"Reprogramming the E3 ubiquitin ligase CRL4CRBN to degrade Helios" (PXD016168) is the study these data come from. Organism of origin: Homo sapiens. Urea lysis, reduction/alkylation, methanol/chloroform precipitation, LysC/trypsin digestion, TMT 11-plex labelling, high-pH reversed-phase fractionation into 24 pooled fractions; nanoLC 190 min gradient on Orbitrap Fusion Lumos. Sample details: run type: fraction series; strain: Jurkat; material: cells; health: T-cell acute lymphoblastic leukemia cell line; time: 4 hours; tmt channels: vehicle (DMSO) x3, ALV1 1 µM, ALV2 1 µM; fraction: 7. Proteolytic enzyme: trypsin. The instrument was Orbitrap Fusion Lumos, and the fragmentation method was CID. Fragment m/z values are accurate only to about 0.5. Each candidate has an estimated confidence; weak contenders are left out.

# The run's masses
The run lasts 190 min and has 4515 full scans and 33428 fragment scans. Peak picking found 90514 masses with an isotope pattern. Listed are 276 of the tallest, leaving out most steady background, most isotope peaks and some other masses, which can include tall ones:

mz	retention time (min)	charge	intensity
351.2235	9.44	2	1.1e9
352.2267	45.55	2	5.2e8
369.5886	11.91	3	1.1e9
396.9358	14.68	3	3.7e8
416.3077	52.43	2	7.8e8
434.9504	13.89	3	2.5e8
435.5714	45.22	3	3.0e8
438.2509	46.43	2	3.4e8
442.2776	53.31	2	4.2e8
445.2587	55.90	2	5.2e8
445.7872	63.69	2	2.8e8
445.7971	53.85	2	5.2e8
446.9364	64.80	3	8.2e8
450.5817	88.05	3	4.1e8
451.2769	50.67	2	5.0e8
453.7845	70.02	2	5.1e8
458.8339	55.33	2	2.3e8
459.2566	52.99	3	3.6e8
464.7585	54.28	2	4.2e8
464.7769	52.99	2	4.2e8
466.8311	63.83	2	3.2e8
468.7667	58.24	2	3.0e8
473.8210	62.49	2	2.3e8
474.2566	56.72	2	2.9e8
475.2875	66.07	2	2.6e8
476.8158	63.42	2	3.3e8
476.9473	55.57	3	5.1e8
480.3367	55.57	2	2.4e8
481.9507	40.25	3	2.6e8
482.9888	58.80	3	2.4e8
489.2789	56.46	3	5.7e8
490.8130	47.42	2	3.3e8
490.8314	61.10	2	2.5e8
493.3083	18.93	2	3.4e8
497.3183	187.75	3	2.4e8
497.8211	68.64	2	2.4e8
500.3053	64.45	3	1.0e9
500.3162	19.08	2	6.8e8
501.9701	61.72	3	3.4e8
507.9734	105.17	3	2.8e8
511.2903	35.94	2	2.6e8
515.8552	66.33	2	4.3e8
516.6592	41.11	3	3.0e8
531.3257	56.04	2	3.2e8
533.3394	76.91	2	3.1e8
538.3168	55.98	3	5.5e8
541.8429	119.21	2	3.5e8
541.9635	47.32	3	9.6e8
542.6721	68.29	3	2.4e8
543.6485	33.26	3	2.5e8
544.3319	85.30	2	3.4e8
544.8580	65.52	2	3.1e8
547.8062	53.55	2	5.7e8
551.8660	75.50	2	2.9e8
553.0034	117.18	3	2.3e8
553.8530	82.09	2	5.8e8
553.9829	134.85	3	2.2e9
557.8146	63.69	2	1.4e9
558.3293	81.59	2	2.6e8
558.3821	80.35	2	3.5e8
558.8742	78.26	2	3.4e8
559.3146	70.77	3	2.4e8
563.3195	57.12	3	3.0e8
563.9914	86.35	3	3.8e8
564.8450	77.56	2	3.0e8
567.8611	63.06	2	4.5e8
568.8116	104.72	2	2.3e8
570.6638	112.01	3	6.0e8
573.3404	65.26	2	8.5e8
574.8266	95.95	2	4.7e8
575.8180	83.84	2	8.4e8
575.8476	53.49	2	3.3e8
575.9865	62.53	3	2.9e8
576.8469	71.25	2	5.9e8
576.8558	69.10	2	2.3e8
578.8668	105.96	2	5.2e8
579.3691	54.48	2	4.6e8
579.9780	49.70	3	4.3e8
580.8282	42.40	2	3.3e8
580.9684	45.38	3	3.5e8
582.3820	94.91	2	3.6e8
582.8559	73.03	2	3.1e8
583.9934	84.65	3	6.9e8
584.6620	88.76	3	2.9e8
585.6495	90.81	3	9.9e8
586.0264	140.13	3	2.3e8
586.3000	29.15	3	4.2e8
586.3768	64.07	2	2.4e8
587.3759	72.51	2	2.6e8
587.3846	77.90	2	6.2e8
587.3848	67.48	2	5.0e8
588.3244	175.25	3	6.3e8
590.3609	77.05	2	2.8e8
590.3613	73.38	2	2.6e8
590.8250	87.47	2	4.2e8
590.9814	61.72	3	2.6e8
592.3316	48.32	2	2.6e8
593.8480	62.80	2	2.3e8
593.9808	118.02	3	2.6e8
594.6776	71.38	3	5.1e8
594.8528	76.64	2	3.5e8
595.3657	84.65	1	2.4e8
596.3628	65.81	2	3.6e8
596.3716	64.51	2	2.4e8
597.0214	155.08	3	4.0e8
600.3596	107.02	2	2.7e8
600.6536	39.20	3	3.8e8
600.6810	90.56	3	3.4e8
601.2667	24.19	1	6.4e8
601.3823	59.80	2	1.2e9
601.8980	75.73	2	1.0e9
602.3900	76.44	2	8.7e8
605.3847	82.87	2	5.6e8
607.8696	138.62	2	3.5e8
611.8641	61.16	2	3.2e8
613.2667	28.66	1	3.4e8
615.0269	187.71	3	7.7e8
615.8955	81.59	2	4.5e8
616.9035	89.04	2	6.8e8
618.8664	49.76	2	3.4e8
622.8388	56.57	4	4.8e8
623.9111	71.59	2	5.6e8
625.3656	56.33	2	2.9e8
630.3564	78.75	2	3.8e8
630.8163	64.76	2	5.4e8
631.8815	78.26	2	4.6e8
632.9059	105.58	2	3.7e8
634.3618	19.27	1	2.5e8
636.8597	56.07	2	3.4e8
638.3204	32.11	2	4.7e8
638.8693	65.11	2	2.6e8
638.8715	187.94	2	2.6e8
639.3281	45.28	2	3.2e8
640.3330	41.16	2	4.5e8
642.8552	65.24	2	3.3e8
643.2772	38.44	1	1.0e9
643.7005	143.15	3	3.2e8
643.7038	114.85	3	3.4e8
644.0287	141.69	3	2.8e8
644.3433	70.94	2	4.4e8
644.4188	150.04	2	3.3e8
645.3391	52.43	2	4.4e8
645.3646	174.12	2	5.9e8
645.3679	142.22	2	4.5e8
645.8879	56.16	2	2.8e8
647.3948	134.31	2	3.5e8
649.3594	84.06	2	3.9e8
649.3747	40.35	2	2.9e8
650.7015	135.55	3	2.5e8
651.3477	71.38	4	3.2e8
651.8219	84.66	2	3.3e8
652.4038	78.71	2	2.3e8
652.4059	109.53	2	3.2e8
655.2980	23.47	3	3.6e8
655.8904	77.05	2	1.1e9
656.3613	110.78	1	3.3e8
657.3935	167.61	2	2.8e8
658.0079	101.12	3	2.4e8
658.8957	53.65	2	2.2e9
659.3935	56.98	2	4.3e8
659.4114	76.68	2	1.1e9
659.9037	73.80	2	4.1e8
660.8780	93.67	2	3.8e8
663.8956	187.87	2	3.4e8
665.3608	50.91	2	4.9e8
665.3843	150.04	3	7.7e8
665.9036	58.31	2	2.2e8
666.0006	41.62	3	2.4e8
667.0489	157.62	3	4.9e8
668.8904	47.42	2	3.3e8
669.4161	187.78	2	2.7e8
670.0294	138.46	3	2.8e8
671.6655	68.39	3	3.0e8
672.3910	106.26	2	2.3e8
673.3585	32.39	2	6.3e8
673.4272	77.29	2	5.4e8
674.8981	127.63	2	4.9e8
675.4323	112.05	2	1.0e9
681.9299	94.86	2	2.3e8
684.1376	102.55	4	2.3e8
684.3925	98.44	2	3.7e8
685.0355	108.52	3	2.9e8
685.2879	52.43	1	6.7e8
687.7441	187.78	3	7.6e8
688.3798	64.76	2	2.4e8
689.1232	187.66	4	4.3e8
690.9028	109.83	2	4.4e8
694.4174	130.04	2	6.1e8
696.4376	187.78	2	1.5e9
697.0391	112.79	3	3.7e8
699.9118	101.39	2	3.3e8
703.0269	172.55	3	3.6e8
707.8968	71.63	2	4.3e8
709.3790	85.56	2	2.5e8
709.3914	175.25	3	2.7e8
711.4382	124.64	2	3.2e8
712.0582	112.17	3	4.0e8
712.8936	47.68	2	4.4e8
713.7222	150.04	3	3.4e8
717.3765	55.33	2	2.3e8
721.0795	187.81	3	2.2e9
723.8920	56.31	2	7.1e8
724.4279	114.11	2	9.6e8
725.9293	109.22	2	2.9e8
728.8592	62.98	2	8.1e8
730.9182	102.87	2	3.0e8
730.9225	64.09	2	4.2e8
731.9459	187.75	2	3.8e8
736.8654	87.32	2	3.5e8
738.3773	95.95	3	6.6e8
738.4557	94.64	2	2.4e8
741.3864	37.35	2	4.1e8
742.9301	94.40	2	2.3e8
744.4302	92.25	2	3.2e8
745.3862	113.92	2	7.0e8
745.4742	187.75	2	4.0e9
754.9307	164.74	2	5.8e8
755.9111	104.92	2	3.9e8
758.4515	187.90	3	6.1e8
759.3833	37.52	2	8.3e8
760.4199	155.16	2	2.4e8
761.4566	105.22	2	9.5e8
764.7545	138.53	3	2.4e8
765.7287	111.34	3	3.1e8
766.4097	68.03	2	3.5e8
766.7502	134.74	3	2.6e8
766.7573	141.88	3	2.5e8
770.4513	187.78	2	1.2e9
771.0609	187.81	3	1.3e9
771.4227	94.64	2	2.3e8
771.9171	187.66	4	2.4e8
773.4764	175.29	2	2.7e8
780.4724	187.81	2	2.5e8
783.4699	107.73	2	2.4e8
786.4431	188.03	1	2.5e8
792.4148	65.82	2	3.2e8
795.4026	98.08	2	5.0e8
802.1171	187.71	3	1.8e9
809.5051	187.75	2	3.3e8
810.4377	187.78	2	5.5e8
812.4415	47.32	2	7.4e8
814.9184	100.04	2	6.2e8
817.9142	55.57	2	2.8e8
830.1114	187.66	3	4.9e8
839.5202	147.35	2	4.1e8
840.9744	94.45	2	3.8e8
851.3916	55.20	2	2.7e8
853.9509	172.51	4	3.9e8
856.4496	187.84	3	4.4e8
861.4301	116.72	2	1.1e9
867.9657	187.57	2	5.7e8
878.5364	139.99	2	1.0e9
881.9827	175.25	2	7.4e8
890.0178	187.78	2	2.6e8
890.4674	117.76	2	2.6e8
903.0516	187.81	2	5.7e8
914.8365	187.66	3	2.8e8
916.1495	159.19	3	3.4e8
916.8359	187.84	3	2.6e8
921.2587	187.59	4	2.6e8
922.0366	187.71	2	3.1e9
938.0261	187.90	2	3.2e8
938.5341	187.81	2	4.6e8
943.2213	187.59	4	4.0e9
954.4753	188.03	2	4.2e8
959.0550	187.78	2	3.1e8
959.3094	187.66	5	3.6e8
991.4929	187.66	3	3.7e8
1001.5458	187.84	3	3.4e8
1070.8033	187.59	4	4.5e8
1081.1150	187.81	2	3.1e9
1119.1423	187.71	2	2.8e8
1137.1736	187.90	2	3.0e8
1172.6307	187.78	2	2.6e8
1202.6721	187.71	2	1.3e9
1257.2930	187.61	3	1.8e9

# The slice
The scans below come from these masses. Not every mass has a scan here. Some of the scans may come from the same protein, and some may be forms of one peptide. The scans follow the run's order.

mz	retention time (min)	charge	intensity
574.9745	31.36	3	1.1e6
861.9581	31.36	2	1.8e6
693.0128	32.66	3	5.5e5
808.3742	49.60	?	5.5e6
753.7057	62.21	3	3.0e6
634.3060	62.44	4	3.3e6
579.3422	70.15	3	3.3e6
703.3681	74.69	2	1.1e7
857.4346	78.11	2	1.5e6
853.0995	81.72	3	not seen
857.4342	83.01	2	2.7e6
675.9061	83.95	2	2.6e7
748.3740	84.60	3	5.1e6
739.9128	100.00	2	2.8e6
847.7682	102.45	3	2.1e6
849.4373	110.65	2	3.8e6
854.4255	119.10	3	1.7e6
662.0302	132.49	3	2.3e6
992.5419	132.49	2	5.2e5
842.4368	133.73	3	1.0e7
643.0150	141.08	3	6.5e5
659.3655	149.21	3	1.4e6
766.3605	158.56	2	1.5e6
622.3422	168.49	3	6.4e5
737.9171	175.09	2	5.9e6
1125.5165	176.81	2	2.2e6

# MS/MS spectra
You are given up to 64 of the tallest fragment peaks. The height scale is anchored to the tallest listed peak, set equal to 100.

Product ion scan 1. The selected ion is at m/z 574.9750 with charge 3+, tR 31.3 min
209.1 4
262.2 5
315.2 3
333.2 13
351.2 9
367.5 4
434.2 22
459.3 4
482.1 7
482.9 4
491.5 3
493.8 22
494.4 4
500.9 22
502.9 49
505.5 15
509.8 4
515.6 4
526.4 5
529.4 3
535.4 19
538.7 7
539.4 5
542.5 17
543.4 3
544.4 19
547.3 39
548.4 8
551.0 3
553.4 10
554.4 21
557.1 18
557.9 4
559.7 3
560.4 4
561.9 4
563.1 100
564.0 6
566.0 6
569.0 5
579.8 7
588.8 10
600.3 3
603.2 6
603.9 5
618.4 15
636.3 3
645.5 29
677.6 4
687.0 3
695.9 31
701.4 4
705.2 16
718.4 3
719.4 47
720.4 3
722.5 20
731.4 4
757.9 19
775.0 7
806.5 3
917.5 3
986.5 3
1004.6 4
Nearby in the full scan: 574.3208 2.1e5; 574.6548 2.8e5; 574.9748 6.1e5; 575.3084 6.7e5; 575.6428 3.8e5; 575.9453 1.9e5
Suggested sequence: [TMT6plex]-ADTTTPTTSAITASR 0.99
Fragment annotation: {"y2": 262.2, "y3-H2O": 315.2, "y3": 333.2, "y4": 434.2, "b7++": 459.3, "y10-H2O++": 493.8, "b8-H2O++": 500.9, "y10++": 502.9, "b8++": 509.8, "y5-H2O": 529.4, "b9-H2O++ or y11-H2O++": 544.4, "y5": 547.3, "y5 M+1": 548.4, "y11++ or b9++": 553.4, "b10++": 588.8, "y12++": 603.9, "y6 or b4": 618.4, "b11++ or y13-H2O++": 645.5, "b12++": 695.9, "b5-H2O": 701.4, "b5": 719.4, "b5 M+1": 720.4, "b13-H2O++": 722.5, "b13++": 731.4, "b14++": 775.0, "y8": 806.5, "b7": 917.5, "y10-H2O": 986.5, "y10": 1004.6}

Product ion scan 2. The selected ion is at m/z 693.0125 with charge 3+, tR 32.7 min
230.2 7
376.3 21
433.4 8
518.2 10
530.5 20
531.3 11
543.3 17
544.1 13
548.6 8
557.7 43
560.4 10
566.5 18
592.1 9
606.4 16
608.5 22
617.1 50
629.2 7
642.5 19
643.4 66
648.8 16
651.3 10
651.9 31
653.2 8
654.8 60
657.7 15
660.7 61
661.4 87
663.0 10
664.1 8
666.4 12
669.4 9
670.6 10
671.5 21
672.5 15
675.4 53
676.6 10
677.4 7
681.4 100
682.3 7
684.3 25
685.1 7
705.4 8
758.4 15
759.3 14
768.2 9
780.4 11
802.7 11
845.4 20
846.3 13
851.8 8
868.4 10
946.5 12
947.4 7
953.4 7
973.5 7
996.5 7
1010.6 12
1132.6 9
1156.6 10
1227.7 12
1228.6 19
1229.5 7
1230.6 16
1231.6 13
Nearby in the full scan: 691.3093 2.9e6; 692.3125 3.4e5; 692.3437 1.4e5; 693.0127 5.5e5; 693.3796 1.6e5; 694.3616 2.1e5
Suggested sequence: [TMT6plex]-APSSSSLNSATSSQS[Phospho]K[TMT6plex] 0.98
Fragment annotation: {"y1": 376.3, "y2": 543.3, "b10++": 566.5, "b11++": 617.1, "precursor-H3PO4+++": 660.7, "y10++": 666.4, "y4": 758.4, "b14++": 768.2, "b15-H3PO4++": 802.7, "y5": 845.4, "y5 M+1": 846.3, "y6": 946.5, "y6 M+1": 947.4, "b8": 973.5}

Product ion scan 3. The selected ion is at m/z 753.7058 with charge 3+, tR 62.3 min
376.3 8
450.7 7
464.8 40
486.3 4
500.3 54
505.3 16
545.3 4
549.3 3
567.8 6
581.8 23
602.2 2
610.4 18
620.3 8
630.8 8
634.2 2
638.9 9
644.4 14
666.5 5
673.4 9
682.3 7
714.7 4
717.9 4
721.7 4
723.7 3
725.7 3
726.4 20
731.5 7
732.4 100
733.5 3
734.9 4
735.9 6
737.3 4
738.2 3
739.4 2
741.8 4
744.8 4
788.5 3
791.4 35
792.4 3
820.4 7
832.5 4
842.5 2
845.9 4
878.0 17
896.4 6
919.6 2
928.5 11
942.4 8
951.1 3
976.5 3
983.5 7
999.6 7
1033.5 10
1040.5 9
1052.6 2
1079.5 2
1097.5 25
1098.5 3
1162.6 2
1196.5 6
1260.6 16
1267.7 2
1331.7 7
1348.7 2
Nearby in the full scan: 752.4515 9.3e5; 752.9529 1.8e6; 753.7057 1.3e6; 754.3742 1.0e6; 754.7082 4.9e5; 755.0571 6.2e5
Suggested sequence: [TMT6plex]-ESVVFHAYGGSM[Oxidation]EDEK[TMT6plex] 0.99
Fragment annotation: {"y1": 376.3, "b6++": 464.8, "b7++": 500.3, "y2": 505.3, "b3": 545.3, "y8++": 549.3, "b8++": 581.8, "b9++": 610.4, "y3": 620.3, "y9++": 630.8, "b10++": 638.9, "b4": 644.4, "y10++": 666.5, "b11-H2O++": 673.4, "b11++": 682.3, "y4-H2O": 731.5, "y4-NH3": 732.4, "y4-NH3 M+1": 733.5, "y11++": 734.9, "b5": 791.4, "b5 M+1": 792.4, "b13++": 820.4, "b14++": 878.0, "y5": 896.4, "b6": 928.5, "y15++": 951.1, "y6": 983.5, "b7": 999.6, "y7": 1040.5, "y8-H2O": 1079.5, "y8": 1097.5, "y8 M+1": 1098.5, "b8": 1162.6, "y9": 1260.6, "y10": 1331.7}

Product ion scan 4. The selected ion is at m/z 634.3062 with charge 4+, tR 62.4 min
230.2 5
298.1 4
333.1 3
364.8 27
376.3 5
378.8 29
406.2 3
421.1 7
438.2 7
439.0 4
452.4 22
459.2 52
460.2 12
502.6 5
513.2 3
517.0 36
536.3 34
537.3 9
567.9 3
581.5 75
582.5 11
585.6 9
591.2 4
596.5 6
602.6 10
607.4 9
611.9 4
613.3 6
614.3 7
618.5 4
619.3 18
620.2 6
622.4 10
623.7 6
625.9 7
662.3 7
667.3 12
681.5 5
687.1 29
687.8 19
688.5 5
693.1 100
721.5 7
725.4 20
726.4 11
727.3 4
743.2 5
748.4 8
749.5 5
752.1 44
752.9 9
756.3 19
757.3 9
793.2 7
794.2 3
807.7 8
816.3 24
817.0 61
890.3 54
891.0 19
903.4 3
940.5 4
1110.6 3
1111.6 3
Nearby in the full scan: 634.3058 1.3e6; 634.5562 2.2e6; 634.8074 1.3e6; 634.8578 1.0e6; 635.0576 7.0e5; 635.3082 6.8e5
Suggested sequence: [TMT6plex]-NDC[Carbamidomethyl]HFEELPC[Carbamidomethyl]VRPDC[Carbamidomethyl]K[TMT6plex] 0.99
Fragment annotation: {"y1": 376.3, "b4++": 378.8, "b5++": 452.4, "b2": 459.2, "b2 M+1": 460.2, "b6++": 517.0, "y2": 536.3, "y2 M+1": 537.3, "b7++": 581.5, "b3": 619.3, "b3 M+1": 620.2, "b14+++": 667.3, "y14+++": 693.1, "y4": 748.4, "y10++": 752.1, "b4": 756.3, "b4 M+1": 757.3, "y11++ or b11++": 816.3, "y12++": 890.3, "b5": 903.4}

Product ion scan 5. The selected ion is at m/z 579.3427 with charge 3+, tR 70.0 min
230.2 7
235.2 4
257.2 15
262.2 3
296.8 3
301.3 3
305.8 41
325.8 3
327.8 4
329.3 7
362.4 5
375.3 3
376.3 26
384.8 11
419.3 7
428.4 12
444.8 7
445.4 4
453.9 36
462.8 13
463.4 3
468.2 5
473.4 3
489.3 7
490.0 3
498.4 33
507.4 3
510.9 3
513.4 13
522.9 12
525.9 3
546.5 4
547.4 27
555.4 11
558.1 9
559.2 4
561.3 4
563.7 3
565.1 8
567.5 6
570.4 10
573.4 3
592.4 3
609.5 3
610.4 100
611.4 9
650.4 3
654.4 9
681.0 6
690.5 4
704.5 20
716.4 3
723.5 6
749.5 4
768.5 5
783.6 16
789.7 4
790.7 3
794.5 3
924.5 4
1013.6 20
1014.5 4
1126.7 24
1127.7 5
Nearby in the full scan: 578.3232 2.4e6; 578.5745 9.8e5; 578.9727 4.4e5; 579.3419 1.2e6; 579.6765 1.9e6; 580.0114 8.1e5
Suggested sequence: [TMT6plex]-VPEVNSSALPHK[TMT6plex] 0.99
Fragment annotation: {"y2++": 257.2, "a1": 301.3, "y3++": 305.8, "b1": 329.3, "y1": 376.3, "b5++": 384.8, "b6++": 428.4, "b7-H2O++": 462.8, "b8-H2O++": 498.4, "b8++": 507.4, "y2": 513.4, "b3": 555.4, "y3-H2O": 592.4, "y3": 610.4, "y3 M+1": 611.4, "b4": 654.4, "b11++": 681.0, "y11++": 704.5, "y4": 723.5, "b5": 768.5, "y5": 794.5, "b7-H2O": 924.5, "b8": 1013.6, "b8 M+1": 1014.5, "b9": 1126.7, "b9 M+1": 1127.7}

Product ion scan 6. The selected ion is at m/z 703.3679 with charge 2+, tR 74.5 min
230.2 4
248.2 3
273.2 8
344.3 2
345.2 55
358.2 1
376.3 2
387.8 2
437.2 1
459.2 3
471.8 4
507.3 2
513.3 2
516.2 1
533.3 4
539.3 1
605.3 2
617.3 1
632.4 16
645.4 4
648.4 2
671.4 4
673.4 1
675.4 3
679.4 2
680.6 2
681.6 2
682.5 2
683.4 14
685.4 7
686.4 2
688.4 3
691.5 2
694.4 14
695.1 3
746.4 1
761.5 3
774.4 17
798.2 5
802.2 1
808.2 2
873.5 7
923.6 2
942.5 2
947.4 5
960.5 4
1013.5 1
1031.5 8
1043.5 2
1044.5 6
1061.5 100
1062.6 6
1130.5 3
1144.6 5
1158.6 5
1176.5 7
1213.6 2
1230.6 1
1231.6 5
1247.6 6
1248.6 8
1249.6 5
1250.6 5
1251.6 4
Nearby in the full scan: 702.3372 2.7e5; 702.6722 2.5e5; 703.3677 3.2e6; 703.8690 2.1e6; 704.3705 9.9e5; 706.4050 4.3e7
Suggested sequence: [TMT6plex]-N[Deamidated]NWEVSALSR 0.90; else [TMT6plex]-NN[Deamidated]WEVSALSR 0.05
Same sequence; the site is what is uncertain.
Fragment annotation, taking the likeliest candidate: {"b1": 345.2, "b2": 459.2, "y5": 533.3, "a3": 617.3, "y6": 632.4, "b3": 645.4, "precursor-H2O++": 694.4, "y7": 761.5, "b4": 774.4, "b5": 873.5, "b6-H2O": 942.5, "y8": 947.4, "b6": 960.5, "b7-H2O": 1013.5, "b7": 1031.5, "y9-H2O": 1043.5, "y9-NH3": 1044.5, "y9": 1061.5, "y9 M+1": 1062.6, "b8": 1144.6, "b9-H2O": 1213.6, "b9": 1231.6}

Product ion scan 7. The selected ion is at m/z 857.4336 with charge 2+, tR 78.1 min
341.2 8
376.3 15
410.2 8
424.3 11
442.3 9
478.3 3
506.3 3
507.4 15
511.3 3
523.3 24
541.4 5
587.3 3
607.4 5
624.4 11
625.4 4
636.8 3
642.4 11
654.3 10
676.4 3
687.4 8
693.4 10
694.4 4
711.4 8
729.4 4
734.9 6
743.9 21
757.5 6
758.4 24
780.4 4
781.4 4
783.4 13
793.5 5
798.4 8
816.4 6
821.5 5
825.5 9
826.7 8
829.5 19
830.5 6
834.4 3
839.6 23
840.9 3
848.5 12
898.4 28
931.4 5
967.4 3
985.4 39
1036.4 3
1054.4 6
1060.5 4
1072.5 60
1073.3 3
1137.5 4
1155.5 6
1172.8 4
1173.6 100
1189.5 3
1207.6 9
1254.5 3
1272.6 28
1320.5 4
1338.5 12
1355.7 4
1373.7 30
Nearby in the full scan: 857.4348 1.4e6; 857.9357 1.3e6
Suggested sequence: NLLTVTSSDEM[Oxidation]MK[TMT6plex] 0.98
Fragment annotation: {"b3": 341.2, "y1": 376.3, "b4-H2O": 424.3, "b4": 442.3, "y2": 507.4, "b5-H2O": 523.3, "b5": 541.4, "y8++": 587.3, "b6-H2O": 624.4, "y9++": 636.8, "b6": 642.4, "y3": 654.3, "y10++": 687.4, "b7-H2O": 711.4, "b7": 729.4, "y11++": 743.9, "y4": 783.4, "b8-H2O": 798.4, "b8": 816.4, "precursor-H2O++": 848.5, "y5": 898.4, "b9": 931.4, "y6-H2O": 967.4, "y6": 985.4, "y7-H2O": 1054.4, "b10": 1060.5, "y7": 1072.5, "y7 M+1": 1073.3, "y8-H2O": 1155.5, "y8": 1173.6, "b11-H2O": 1189.5, "b11": 1207.6, "y9-H2O": 1254.5, "y9": 1272.6, "b12-H2O": 1320.5, "b12": 1338.5, "y10-H2O": 1355.7, "y10": 1373.7}

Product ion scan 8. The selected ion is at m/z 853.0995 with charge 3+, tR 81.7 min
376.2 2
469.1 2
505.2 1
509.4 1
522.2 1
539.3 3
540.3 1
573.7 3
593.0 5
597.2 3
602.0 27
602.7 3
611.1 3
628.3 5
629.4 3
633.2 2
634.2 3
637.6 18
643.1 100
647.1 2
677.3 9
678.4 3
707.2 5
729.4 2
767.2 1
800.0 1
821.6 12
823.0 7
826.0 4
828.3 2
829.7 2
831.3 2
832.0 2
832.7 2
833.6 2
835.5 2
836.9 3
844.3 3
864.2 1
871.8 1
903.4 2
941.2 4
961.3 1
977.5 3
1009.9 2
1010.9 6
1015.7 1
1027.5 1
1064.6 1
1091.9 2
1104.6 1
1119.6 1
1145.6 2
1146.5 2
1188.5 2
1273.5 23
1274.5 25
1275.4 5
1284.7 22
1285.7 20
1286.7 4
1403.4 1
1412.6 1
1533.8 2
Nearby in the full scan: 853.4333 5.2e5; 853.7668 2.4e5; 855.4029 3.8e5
Suggested sequence: [TMT6plex]-ATQM[Oxidation]PEGGQGAPPM[Oxidation]YQLYK[TMT6plex] 0.90
Fragment annotation: {"y1": 376.2, "y2": 539.3, "y2 M+1": 540.3, "b10-H2O++": 593.0, "b10++": 602.0, "b11-H2O++": 628.3, "b11++": 637.6, "y8++": 643.1, "b4": 677.3, "y10++": 707.2, "y15++": 941.2, "b17++": 1009.9, "b9": 1145.6, "b11": 1273.5, "y8": 1284.7, "y8 M+1": 1285.7}

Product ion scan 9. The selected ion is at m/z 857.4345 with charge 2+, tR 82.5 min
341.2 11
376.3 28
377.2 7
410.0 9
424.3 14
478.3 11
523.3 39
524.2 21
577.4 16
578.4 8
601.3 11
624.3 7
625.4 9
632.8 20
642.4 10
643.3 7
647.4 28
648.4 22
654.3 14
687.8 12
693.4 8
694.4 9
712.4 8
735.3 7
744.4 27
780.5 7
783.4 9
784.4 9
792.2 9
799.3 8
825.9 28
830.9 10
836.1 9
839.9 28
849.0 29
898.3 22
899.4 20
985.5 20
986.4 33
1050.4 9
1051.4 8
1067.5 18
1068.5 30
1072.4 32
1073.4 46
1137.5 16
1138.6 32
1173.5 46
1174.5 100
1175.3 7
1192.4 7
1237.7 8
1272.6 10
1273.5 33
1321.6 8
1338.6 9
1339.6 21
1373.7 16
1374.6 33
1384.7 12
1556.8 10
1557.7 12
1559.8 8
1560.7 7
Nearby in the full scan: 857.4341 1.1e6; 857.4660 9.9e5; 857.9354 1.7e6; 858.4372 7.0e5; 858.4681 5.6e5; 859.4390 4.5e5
The same precursor as scan 7, but 4 min later. A modification may sit on another residue here, which would move the fragments between the two sites. Shared peaks include scan 7's y4, y5, y6, y7, y8, y9, y10 and y10++.
Suggested sequence: NLLTVTSSDEMM[Oxidation]K[TMT6plex] 0.85; else NLLTVTSSDEM[Oxidation]MK[TMT6plex] 0.15
Same sequence; the site is what is uncertain.
Fragment annotation, taking the likeliest candidate: {"b3": 341.2, "y1": 376.3, "y1 M+1": 377.2, "b4-H2O": 424.3, "y2": 523.3, "b6-H2O": 624.3, "b6-NH3": 625.4, "b6": 642.4, "y3": 654.3, "y10++": 687.8, "b7-NH3": 712.4, "y4": 783.4, "b8-NH3": 799.3, "y5": 898.3, "y6": 985.5, "y7": 1072.4, "y8": 1173.5, "b11-NH3": 1174.5, "y9": 1272.6, "b12-NH3": 1321.6, "b12": 1338.6, "y10": 1373.7}

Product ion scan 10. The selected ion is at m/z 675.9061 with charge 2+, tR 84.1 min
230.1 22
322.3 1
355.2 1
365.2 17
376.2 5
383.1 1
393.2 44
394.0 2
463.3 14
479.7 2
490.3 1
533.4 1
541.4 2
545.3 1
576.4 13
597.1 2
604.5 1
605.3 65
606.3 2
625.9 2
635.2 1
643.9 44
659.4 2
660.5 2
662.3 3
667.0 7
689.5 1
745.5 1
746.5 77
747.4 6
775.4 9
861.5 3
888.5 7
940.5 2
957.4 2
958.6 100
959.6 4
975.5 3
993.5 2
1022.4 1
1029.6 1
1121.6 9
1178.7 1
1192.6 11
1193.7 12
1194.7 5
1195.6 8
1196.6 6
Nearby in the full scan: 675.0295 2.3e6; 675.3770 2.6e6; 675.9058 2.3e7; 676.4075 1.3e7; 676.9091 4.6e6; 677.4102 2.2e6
Suggested sequence: [TMT6plex]-YPDGIISK[TMT6plex] 0.99
Fragment annotation: {"a1": 365.2, "y1": 376.2, "b1": 393.2, "b1 M+1": 394.0, "y2": 463.3, "y7++": 479.7, "y3": 576.4, "b3": 605.3, "b3 M+1": 606.3, "b4": 662.3, "precursor-H2O++": 667.0, "y5": 746.5, "b5": 775.4, "y6": 861.5, "b6": 888.5, "y7-H2O": 940.5, "y7": 958.6, "y7 M+1": 959.6, "b7": 975.5}

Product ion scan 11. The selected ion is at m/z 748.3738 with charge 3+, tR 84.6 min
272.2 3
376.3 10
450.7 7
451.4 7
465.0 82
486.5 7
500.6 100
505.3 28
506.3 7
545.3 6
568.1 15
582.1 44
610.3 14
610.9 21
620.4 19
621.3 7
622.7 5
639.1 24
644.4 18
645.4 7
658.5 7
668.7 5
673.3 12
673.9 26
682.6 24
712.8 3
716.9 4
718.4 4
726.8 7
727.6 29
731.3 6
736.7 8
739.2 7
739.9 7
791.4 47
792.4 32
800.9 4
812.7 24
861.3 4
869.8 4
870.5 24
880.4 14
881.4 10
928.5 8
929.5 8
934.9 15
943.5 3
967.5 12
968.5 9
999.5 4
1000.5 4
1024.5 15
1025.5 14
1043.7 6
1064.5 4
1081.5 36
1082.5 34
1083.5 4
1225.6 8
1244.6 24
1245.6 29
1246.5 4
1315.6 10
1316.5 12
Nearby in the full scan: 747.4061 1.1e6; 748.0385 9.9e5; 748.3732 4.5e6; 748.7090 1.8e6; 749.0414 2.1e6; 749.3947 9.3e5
Relative to scan 3, the neutral mass is about 16.00 Da lighter. Shared peaks include scan 3's b7++, b8++, b9++, b10++, b11++, y1, y2 and y3. Shifted by that mass, divided by the ion's charge: scan 3's b13++ to 812.7, b14++ to 869.8, y5 to 880.4, y6 to 967.5, y7 to 1024.5.
Suggested sequence: [TMT6plex]-ESVVFHAYGGSMEDEK[TMT6plex] 0.99
Fragment annotation: {"y1": 376.3, "b6++": 465.0, "b7++": 500.6, "y2": 505.3, "y2 M+1": 506.3, "b3": 545.3, "b8++": 582.1, "b9++": 610.3, "y3": 620.4, "y3 M+1": 621.3, "b10++": 639.1, "b4": 644.4, "b4 M+1": 645.4, "y10++": 658.5, "b11-H2O++": 673.3, "b11++": 682.6, "y11++": 726.8, "y4-H2O": 731.3, "b5": 791.4, "b13++": 812.7, "b14++": 869.8, "y5": 880.4, "y5 M+1": 881.4, "b6": 928.5, "b15++": 934.9, "y6": 967.5, "y6 M+1": 968.5, "b7": 999.5, "y7": 1024.5, "y8-NH3": 1064.5, "y8": 1081.5, "y9": 1244.6, "y10": 1315.6}

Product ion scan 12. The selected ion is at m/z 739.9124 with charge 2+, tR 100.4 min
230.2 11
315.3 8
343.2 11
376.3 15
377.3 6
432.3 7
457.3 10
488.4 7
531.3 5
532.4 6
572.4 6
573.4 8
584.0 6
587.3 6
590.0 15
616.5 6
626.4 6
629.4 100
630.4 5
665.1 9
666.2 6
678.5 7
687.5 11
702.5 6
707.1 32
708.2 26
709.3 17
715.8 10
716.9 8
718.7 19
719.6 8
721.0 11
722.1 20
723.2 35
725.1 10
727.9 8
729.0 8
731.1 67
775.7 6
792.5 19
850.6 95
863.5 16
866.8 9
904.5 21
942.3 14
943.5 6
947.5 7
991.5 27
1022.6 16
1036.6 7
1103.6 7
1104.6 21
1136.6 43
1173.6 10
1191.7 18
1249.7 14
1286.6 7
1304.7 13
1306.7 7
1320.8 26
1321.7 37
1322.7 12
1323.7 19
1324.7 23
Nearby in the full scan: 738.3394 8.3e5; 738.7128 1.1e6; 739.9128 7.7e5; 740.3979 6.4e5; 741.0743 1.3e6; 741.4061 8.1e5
Suggested sequence: [TMT6plex]-LNGDYAQLSLR 0.99
Fragment annotation: {"a1": 315.3, "b1": 343.2, "b2": 457.3, "y4": 488.4, "y5": 616.5, "b4": 629.4, "b4 M+1": 630.4, "y6": 687.5, "precursor-H2O++": 731.1, "b5": 792.5, "y7": 850.6, "b6": 863.5, "y8-H2O": 947.5, "b7": 991.5, "y9": 1022.6, "b8": 1104.6, "y10": 1136.6, "b9-H2O": 1173.6, "b9": 1191.7, "b10-H2O": 1286.6, "b10": 1304.7}

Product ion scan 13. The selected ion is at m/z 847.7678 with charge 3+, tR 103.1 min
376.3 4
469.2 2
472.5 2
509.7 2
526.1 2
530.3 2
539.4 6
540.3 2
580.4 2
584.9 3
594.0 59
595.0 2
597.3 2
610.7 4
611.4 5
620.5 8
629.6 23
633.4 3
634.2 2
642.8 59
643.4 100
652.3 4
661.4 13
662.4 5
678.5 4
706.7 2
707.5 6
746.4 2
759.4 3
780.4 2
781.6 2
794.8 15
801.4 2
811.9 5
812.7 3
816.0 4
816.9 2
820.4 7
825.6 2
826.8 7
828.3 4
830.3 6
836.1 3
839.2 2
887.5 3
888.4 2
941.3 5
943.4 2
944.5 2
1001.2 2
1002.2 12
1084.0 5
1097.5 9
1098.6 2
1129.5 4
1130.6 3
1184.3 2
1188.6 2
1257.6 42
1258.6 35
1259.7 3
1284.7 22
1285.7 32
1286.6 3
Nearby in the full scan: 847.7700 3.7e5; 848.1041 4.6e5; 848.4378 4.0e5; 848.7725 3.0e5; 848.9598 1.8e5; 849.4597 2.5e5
Compared with scan 8, this peptide measures about 16.00 Da lighter. The peaks in common include that scan's y1, y2, y8 and y8++. Shifted by that mass, divided by the ion's charge: scan 8's b4 to 661.4, b9 to 1129.5, b10++ to 594.0, b11 to 1257.6, b11++ to 629.6.
Suggested sequence: [TMT6plex]-ATQMPEGGQGAPPM[Oxidation]YQLYK[TMT6plex] 0.99
Fragment annotation: {"y1": 376.3, "b3": 530.3, "y2": 539.4, "y2 M+1": 540.3, "b10++": 594.0, "b11++": 629.6, "y8++": 642.8, "b4": 661.4, "b4 M+1": 662.4, "b6": 887.5, "b6 M+1": 888.4, "b7": 944.5, "b17++": 1002.2, "b9": 1129.5, "b9 M+1": 1130.6, "b11": 1257.6, "b11 M+1": 1258.6, "y8": 1284.7}

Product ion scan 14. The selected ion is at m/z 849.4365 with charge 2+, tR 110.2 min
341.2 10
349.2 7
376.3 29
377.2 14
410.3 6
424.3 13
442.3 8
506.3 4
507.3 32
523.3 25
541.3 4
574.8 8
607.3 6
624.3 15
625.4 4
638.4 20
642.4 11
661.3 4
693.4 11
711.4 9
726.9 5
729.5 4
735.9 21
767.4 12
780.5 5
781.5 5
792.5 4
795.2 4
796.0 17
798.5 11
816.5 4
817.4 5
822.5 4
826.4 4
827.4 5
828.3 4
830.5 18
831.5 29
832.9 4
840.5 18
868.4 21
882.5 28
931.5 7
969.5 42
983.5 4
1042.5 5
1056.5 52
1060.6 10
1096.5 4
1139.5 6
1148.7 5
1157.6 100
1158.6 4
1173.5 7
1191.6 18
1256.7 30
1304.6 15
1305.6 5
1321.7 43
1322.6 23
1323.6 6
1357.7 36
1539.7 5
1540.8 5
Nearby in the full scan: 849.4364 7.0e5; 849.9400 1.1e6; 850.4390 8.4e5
Relative to scan 7, the neutral mass is about 15.99 Da lighter. Shared peaks include scan 7's b5, b6, b7, b8, b9, b10, y1 and y2. Moved by the same mass: scan 7's b11 to 1191.6, y3 to 638.4, y4 to 767.4, y5 to 882.5, y6 to 969.5.
Suggested sequence: NLLTVTSSDEMMK[TMT6plex] 0.99
Fragment annotation: {"b3": 341.2, "y1": 376.3, "b4-H2O": 424.3, "b4": 442.3, "y2": 507.3, "b5-H2O": 523.3, "b5": 541.3, "b6-H2O": 624.3, "y3": 638.4, "b6": 642.4, "b7-H2O": 711.4, "y11-H2O++": 726.9, "b7": 729.5, "y11++": 735.9, "y4": 767.4, "y12++": 792.5, "b8-H2O": 798.5, "b8": 816.5, "precursor-H2O++": 840.5, "y5": 882.5, "b9": 931.5, "y6": 969.5, "b10-H2O": 1042.5, "y7": 1056.5, "b10": 1060.6, "y8-H2O": 1139.5, "y8": 1157.6, "y8 M+1": 1158.6, "b11-H2O": 1173.5, "b11": 1191.6, "y9": 1256.7, "b12-H2O": 1304.6, "y10": 1357.7}

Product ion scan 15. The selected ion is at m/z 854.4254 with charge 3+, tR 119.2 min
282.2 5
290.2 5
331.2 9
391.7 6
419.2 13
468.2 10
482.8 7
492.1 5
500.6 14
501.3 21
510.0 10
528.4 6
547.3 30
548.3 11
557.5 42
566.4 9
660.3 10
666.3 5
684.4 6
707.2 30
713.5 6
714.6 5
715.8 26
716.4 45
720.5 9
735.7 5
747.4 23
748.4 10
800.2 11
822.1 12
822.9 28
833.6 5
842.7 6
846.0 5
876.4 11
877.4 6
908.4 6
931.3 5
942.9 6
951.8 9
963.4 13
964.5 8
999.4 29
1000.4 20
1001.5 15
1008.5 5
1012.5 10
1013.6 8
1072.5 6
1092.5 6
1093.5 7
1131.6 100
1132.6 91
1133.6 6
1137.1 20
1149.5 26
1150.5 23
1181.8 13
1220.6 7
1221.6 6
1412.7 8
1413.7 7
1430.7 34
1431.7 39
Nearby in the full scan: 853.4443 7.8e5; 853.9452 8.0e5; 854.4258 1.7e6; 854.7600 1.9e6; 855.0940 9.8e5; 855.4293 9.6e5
Suggested sequence: [TMT6plex]-TPPSTSMSIPIAGESESLQEDR 0.99
Fragment annotation: {"y2": 290.2, "b1": 331.2, "y3": 419.2, "y4": 547.3, "y4 M+1": 548.3, "b9++ or y10-H2O++": 566.4, "y5": 660.3, "b12++": 707.2, "b5": 713.5, "y13++": 715.8, "y6": 747.4, "y6 M+1": 748.4, "b14++": 800.2, "y7": 876.4, "y7 M+1": 877.4, "b7": 931.3, "b17++": 951.8, "y8": 963.4, "y8 M+1": 964.5, "b18++": 1008.5, "y9": 1092.5, "b9": 1131.6, "b9 M+1": 1132.6, "y10": 1149.5, "y10 M+1": 1150.5, "y11": 1220.6, "y11 M+1": 1221.6, "y13": 1430.7}

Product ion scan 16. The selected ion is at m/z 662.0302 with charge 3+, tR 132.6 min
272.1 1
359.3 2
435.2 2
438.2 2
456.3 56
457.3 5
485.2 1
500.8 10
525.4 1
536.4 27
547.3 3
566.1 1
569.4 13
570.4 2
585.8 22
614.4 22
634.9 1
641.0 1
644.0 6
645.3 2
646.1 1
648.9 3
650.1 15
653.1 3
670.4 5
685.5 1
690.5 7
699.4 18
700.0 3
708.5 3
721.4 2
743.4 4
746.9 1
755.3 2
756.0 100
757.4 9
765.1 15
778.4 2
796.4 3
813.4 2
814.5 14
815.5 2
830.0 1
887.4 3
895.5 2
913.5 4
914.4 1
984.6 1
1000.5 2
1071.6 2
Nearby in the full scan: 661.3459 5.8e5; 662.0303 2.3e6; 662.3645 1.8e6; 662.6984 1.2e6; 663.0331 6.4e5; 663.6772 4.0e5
Suggested sequence: [TMT6plex]-GEMPVSGLAVGSTLPSPR 0.99
Fragment annotation: {"y4": 456.3, "b8++": 500.8, "b9++": 536.4, "b3": 547.3, "y5": 569.4, "y5 M+1": 570.4, "b10++": 585.8, "b11++": 614.4, "b12-H2O++": 648.9, "y6": 670.4, "b13-H2O++": 699.4, "b13++": 708.5, "b5": 743.4, "b14-H2O++": 756.0, "y7": 757.4, "b14++": 765.1, "y8-H2O": 796.4, "y8": 814.5, "y8 M+1": 815.5, "b7": 887.4, "y9": 913.5, "y9 M+1": 914.4, "y10": 984.6, "b9": 1071.6}

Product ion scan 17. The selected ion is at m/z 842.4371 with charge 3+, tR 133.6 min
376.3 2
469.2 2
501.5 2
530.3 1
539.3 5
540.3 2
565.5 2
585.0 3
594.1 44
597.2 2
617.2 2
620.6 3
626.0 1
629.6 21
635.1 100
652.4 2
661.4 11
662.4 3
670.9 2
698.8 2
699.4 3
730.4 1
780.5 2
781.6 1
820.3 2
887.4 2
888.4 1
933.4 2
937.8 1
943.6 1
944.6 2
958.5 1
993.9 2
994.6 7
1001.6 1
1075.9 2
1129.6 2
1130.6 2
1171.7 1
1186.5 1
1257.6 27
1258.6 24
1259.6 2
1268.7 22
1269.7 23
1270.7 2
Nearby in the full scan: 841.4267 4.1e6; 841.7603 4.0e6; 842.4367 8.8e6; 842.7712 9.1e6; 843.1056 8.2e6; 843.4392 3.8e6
Relative to scan 13, this peptide measures about 15.99 Da lighter. The peaks in common include that scan's b4, b6, b9, b10++, b11, b11++, y1 and y2. Moved by the same mass, divided by the ion's charge: that scan's y8 to 1268.7, y8++ to 635.1.
Suggested sequence: [TMT6plex]-ATQMPEGGQGAPPMYQLYK[TMT6plex] 0.99
Fragment annotation: {"y1": 376.3, "b3": 530.3, "y2": 539.3, "y2 M+1": 540.3, "b9++": 565.5, "b10++": 594.1, "b11++": 629.6, "y8++": 635.1, "y3": 652.4, "b4": 661.4, "b4 M+1": 662.4, "y4": 780.5, "y4 M+1": 781.6, "b6": 887.4, "b6 M+1": 888.4, "b9": 1129.6, "b9 M+1": 1130.6, "b10": 1186.5, "b11": 1257.6, "b11 M+1": 1258.6, "y8": 1268.7, "y8 M+1": 1269.7}

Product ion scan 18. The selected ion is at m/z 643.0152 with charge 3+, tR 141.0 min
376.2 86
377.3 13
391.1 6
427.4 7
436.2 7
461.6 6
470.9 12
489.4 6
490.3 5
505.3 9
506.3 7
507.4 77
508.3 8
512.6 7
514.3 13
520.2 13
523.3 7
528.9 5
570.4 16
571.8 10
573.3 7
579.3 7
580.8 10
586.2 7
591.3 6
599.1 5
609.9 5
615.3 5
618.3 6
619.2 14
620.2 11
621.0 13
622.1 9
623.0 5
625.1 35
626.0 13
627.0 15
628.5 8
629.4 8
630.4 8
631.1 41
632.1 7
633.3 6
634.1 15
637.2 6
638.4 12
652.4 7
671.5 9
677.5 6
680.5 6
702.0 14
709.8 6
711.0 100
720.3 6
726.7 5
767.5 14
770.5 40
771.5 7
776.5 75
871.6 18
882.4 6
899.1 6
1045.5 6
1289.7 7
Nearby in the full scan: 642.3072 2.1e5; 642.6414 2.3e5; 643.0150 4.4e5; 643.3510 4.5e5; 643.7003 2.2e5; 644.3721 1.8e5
Relative to scan 14, this peptide measures about 229.17 Da heavier. Recurring here: scan 14's y1, y2, y3, y4 and y5. Shifted by that mass: scan 14's b3 to 570.4, b4 to 671.5, b5 to 770.5, b6 to 871.6, b8 to 1045.5.
Suggested sequence: [TMT6plex]-NLLTVTSSDEMMK[TMT6plex] 0.99
Fragment annotation: {"y1": 376.2, "y1 M+1": 377.3, "b6++": 436.2, "b7-H2O++": 470.9, "y2-H2O": 489.4, "y2": 507.4, "y2 M+1": 508.3, "b8-H2O++": 514.3, "b8++": 523.3, "y7++": 528.9, "b3": 570.4, "b9-H2O++": 571.8, "y8++": 579.3, "b9++": 580.8, "y3": 638.4, "b4": 671.5, "b11-H2O++": 702.0, "b11++": 711.0, "y4": 767.5, "b5": 770.5, "b5 M+1": 771.5, "b12++": 776.5, "b6": 871.6, "y5": 882.4, "b8": 1045.5, "b10": 1289.7}

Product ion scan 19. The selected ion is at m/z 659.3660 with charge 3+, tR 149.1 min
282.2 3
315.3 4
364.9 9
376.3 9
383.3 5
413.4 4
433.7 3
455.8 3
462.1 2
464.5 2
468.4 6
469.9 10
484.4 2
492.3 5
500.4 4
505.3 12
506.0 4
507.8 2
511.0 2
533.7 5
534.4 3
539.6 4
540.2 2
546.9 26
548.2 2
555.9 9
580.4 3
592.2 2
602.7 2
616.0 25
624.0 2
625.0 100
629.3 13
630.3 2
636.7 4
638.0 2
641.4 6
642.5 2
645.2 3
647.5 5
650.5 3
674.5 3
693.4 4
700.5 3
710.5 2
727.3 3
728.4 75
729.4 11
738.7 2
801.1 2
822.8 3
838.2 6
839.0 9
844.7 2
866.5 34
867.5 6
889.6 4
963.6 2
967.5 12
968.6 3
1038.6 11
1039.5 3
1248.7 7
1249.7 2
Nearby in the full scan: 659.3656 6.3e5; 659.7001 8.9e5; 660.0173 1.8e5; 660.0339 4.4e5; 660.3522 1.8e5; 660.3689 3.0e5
Suggested sequence: [TMT6plex]-FDHVPLATPN[Ammonia-loss]GDVLIR 0.65
Fragment annotation: {"b3++": 315.3, "b4++": 364.9, "y3-H2O": 383.3, "y8++": 433.7, "b6++": 469.9, "y9++": 484.4, "b2": 492.3, "y4": 500.4, "b7++": 505.3, "b8-H2O++": 546.9, "b8++": 555.9, "y12-H2O++": 616.0, "y12++": 625.0, "b3": 629.3, "b3 M+1": 630.3, "y13++": 674.5, "b4-H2O": 710.5, "b4": 728.4, "b4 M+1": 729.4, "y8": 866.5, "y8 M+1": 867.5, "y9": 967.5, "y9 M+1": 968.6, "y10": 1038.6, "y10 M+1": 1039.5, "y12": 1248.7, "y12 M+1": 1249.7}

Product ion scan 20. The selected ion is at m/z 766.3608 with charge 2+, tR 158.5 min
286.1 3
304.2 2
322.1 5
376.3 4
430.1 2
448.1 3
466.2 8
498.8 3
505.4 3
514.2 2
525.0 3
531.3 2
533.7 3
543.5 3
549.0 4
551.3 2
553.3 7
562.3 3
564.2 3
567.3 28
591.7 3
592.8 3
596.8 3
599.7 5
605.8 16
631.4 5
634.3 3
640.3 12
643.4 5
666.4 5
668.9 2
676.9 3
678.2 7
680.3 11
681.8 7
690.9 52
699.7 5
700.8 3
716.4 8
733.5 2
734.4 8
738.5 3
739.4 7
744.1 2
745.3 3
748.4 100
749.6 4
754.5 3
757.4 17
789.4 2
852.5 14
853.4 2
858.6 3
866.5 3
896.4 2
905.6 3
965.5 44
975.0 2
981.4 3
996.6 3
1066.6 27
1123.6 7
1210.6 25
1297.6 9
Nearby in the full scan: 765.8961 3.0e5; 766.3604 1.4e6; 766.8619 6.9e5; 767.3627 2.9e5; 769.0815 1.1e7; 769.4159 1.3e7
Suggested sequence: [TMT6plex]-SSFDWLTGSSTD 0.99
Fragment annotation: {"y3-H2O": 304.2, "y3": 322.1, "a2": 376.3, "y5-H2O": 448.1, "y5": 466.2, "b3": 551.3, "y6": 567.3, "b4": 666.4, "y7": 680.3, "precursor-H2O++": 757.4, "b5": 852.5, "b5 M+1": 853.4, "y8": 866.5, "b6": 965.5, "y9": 981.4, "b7": 1066.6, "b8": 1123.6, "b9": 1210.6, "b10": 1297.6}

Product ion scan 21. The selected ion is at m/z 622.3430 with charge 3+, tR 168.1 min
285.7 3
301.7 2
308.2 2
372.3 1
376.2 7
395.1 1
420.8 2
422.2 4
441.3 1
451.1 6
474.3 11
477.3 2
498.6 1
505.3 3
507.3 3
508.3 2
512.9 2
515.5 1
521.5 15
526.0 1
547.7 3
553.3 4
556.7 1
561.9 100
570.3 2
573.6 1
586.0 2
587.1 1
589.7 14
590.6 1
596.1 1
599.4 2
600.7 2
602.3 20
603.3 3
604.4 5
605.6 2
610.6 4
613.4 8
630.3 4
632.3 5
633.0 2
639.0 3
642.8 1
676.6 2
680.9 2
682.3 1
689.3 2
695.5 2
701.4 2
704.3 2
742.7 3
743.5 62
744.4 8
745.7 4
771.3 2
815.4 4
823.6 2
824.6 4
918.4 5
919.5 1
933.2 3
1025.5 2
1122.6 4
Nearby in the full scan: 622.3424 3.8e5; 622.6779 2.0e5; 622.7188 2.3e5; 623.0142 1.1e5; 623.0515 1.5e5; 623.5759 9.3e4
Suggested sequence: [TMT6plex]-DWVIPPINVPENSR 0.99
Fragment annotation: {"y3": 376.2, "y4": 505.3, "y10++": 561.9, "y5": 602.3, "y5 M+1": 603.3, "b3-NH3": 613.4, "b3": 630.3, "b9++": 632.3, "b4": 743.5, "b4 M+1": 744.4, "y7": 815.4, "y9": 1025.5, "y10": 1122.6}

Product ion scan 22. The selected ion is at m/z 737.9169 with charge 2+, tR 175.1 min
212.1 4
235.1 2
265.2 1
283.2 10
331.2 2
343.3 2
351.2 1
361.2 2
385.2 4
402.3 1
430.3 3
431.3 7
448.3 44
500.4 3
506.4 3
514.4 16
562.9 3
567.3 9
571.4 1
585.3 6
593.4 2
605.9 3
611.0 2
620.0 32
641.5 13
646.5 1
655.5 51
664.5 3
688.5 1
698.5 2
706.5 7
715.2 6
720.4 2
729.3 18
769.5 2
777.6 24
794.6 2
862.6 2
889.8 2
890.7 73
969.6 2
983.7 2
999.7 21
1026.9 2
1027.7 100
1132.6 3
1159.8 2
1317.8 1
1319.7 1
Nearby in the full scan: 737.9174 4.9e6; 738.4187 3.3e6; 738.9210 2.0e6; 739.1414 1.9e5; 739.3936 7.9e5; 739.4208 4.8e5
Suggested sequence: [TMT6plex]-LYSLALHPNAF 0.99
Fragment annotation: {"b1": 343.3, "y7++": 385.2, "y4-H2O": 430.3, "y4-NH3": 431.3, "y4": 448.3, "b2": 506.4, "b7++": 514.4, "b8++": 562.9, "y5": 585.3, "b3": 593.4, "b9++": 620.0, "b10++": 655.5, "b4-H2O": 688.5, "y6": 698.5, "b4": 706.5, "precursor-H2O++": 729.3, "b5": 777.6, "a6": 862.6, "b6": 890.7, "a7": 999.7, "b7": 1027.7, "y10": 1132.6}

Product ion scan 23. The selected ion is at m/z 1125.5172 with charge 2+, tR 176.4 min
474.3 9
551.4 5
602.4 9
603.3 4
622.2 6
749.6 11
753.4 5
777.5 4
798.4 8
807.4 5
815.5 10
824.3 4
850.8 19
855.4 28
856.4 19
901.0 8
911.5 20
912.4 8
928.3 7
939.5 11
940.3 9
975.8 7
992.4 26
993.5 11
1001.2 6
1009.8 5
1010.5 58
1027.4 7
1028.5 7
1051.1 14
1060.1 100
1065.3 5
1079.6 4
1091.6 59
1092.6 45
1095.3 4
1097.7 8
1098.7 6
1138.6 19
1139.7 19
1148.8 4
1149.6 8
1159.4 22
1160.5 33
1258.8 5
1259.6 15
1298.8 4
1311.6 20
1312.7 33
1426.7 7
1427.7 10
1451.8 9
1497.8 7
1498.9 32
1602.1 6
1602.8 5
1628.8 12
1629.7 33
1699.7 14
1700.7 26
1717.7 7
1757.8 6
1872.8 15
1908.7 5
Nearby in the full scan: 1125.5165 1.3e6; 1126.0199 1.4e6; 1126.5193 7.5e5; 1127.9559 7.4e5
Suggested sequence: [TMT6plex]-IMQSSSEVGYDAMAGDFVN 0.99
Fragment annotation: {"b2": 474.3, "y5": 551.4, "b3": 602.4, "b3 M+1": 603.3, "y6": 622.2, "y7": 753.4, "y8-NH3": 807.4, "y8": 824.3, "y9": 939.5, "b7": 992.4, "b7 M+1": 993.5, "b8": 1091.6, "b8 M+1": 1092.6, "b9": 1148.8, "y11": 1159.4, "b10": 1311.6, "b11": 1426.7, "b12": 1497.8, "b13": 1628.8, "b14": 1699.7}

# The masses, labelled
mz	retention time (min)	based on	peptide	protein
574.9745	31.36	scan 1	[TMT6plex]-ADTTTPTTSAITASR	BRD3
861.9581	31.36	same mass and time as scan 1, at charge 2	[TMT6plex]-ADTTTPTTSAITASR	BRD3
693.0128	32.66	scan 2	[TMT6plex]-APSSSSLNSATSSQS[Phospho]K[TMT6plex]	DNAJC21
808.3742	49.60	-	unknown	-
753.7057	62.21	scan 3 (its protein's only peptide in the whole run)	[TMT6plex]-ESVVFHAYGGSM[Oxidation]EDEK[TMT6plex]	RIOK3 (rests on one peptide)
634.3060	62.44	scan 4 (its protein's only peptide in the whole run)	[TMT6plex]-NDC[Carbamidomethyl]HFEELPC[Carbamidomethyl]VRPDC[Carbamidomethyl]K[TMT6plex]	TRAF3 (rests on one peptide)
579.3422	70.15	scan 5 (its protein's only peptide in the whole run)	[TMT6plex]-VPEVNSSALPHK[TMT6plex]	NFIL3 (rests on one peptide)
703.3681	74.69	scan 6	[TMT6plex]-N[Deamidated]NWEVSALSR (site uncertain)	PRKDC
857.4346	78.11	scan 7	NLLTVTSSDEM[Oxidation]MK[TMT6plex]	PRKDC
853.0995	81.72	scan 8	[TMT6plex]-ATQM[Oxidation]PEGGQGAPPM[Oxidation]YQLYK[TMT6plex]	PRKDC
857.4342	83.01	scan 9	NLLTVTSSDEMM[Oxidation]K[TMT6plex] (site uncertain)	PRKDC
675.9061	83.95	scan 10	[TMT6plex]-YPDGIISK[TMT6plex]	METTL3
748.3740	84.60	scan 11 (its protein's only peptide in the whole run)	[TMT6plex]-ESVVFHAYGGSMEDEK[TMT6plex]	RIOK3 (rests on one peptide)
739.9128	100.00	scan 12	[TMT6plex]-LNGDYAQLSLR	CDH4
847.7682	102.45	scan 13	[TMT6plex]-ATQMPEGGQGAPPM[Oxidation]YQLYK[TMT6plex]	PRKDC
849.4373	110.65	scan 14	NLLTVTSSDEMMK[TMT6plex]	PRKDC
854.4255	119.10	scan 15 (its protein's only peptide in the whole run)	[TMT6plex]-TPPSTSMSIPIAGESESLQEDR	EEIG2 (rests on one peptide)
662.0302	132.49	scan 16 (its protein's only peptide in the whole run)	[TMT6plex]-GEMPVSGLAVGSTLPSPR	a variant or close relative of GON4L (rests on one peptide)
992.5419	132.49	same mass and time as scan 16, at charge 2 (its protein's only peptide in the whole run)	[TMT6plex]-GEMPVSGLAVGSTLPSPR	a variant or close relative of GON4L (rests on one peptide)
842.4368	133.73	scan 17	[TMT6plex]-ATQMPEGGQGAPPMYQLYK[TMT6plex]	PRKDC
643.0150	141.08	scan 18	[TMT6plex]-NLLTVTSSDEMMK[TMT6plex]	PRKDC
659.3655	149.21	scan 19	[TMT6plex]-FDHVPLATPN[Ammonia-loss]GDVLIR (uncertain)	ABCD3, if the peptide is right
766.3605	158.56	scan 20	[TMT6plex]-SSFDWLTGSSTD	PRKDC
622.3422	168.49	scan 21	[TMT6plex]-DWVIPPINVPENSR	CDH4
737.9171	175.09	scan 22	[TMT6plex]-LYSLALHPNAF	PRKDC
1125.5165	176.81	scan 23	[TMT6plex]-IMQSSSEVGYDAMAGDFVN	HSPD1

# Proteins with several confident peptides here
- Scans 6, 7, 8, 9, 13, 14, 17, 18, 20 and 22: 5 peptides of DNA-dependent protein kinase catalytic subunit (PRKDC, P78527). These scans cover residues 811-820, 869-881, 945-963, 1063-1073 and 2654-2665 of its 4128 residues.
- Scans 12 and 21: 2 peptides of Cadherin-4 (CDH4, P55283). These scans cover residues 170-183 and 667-677 of its 916 residues.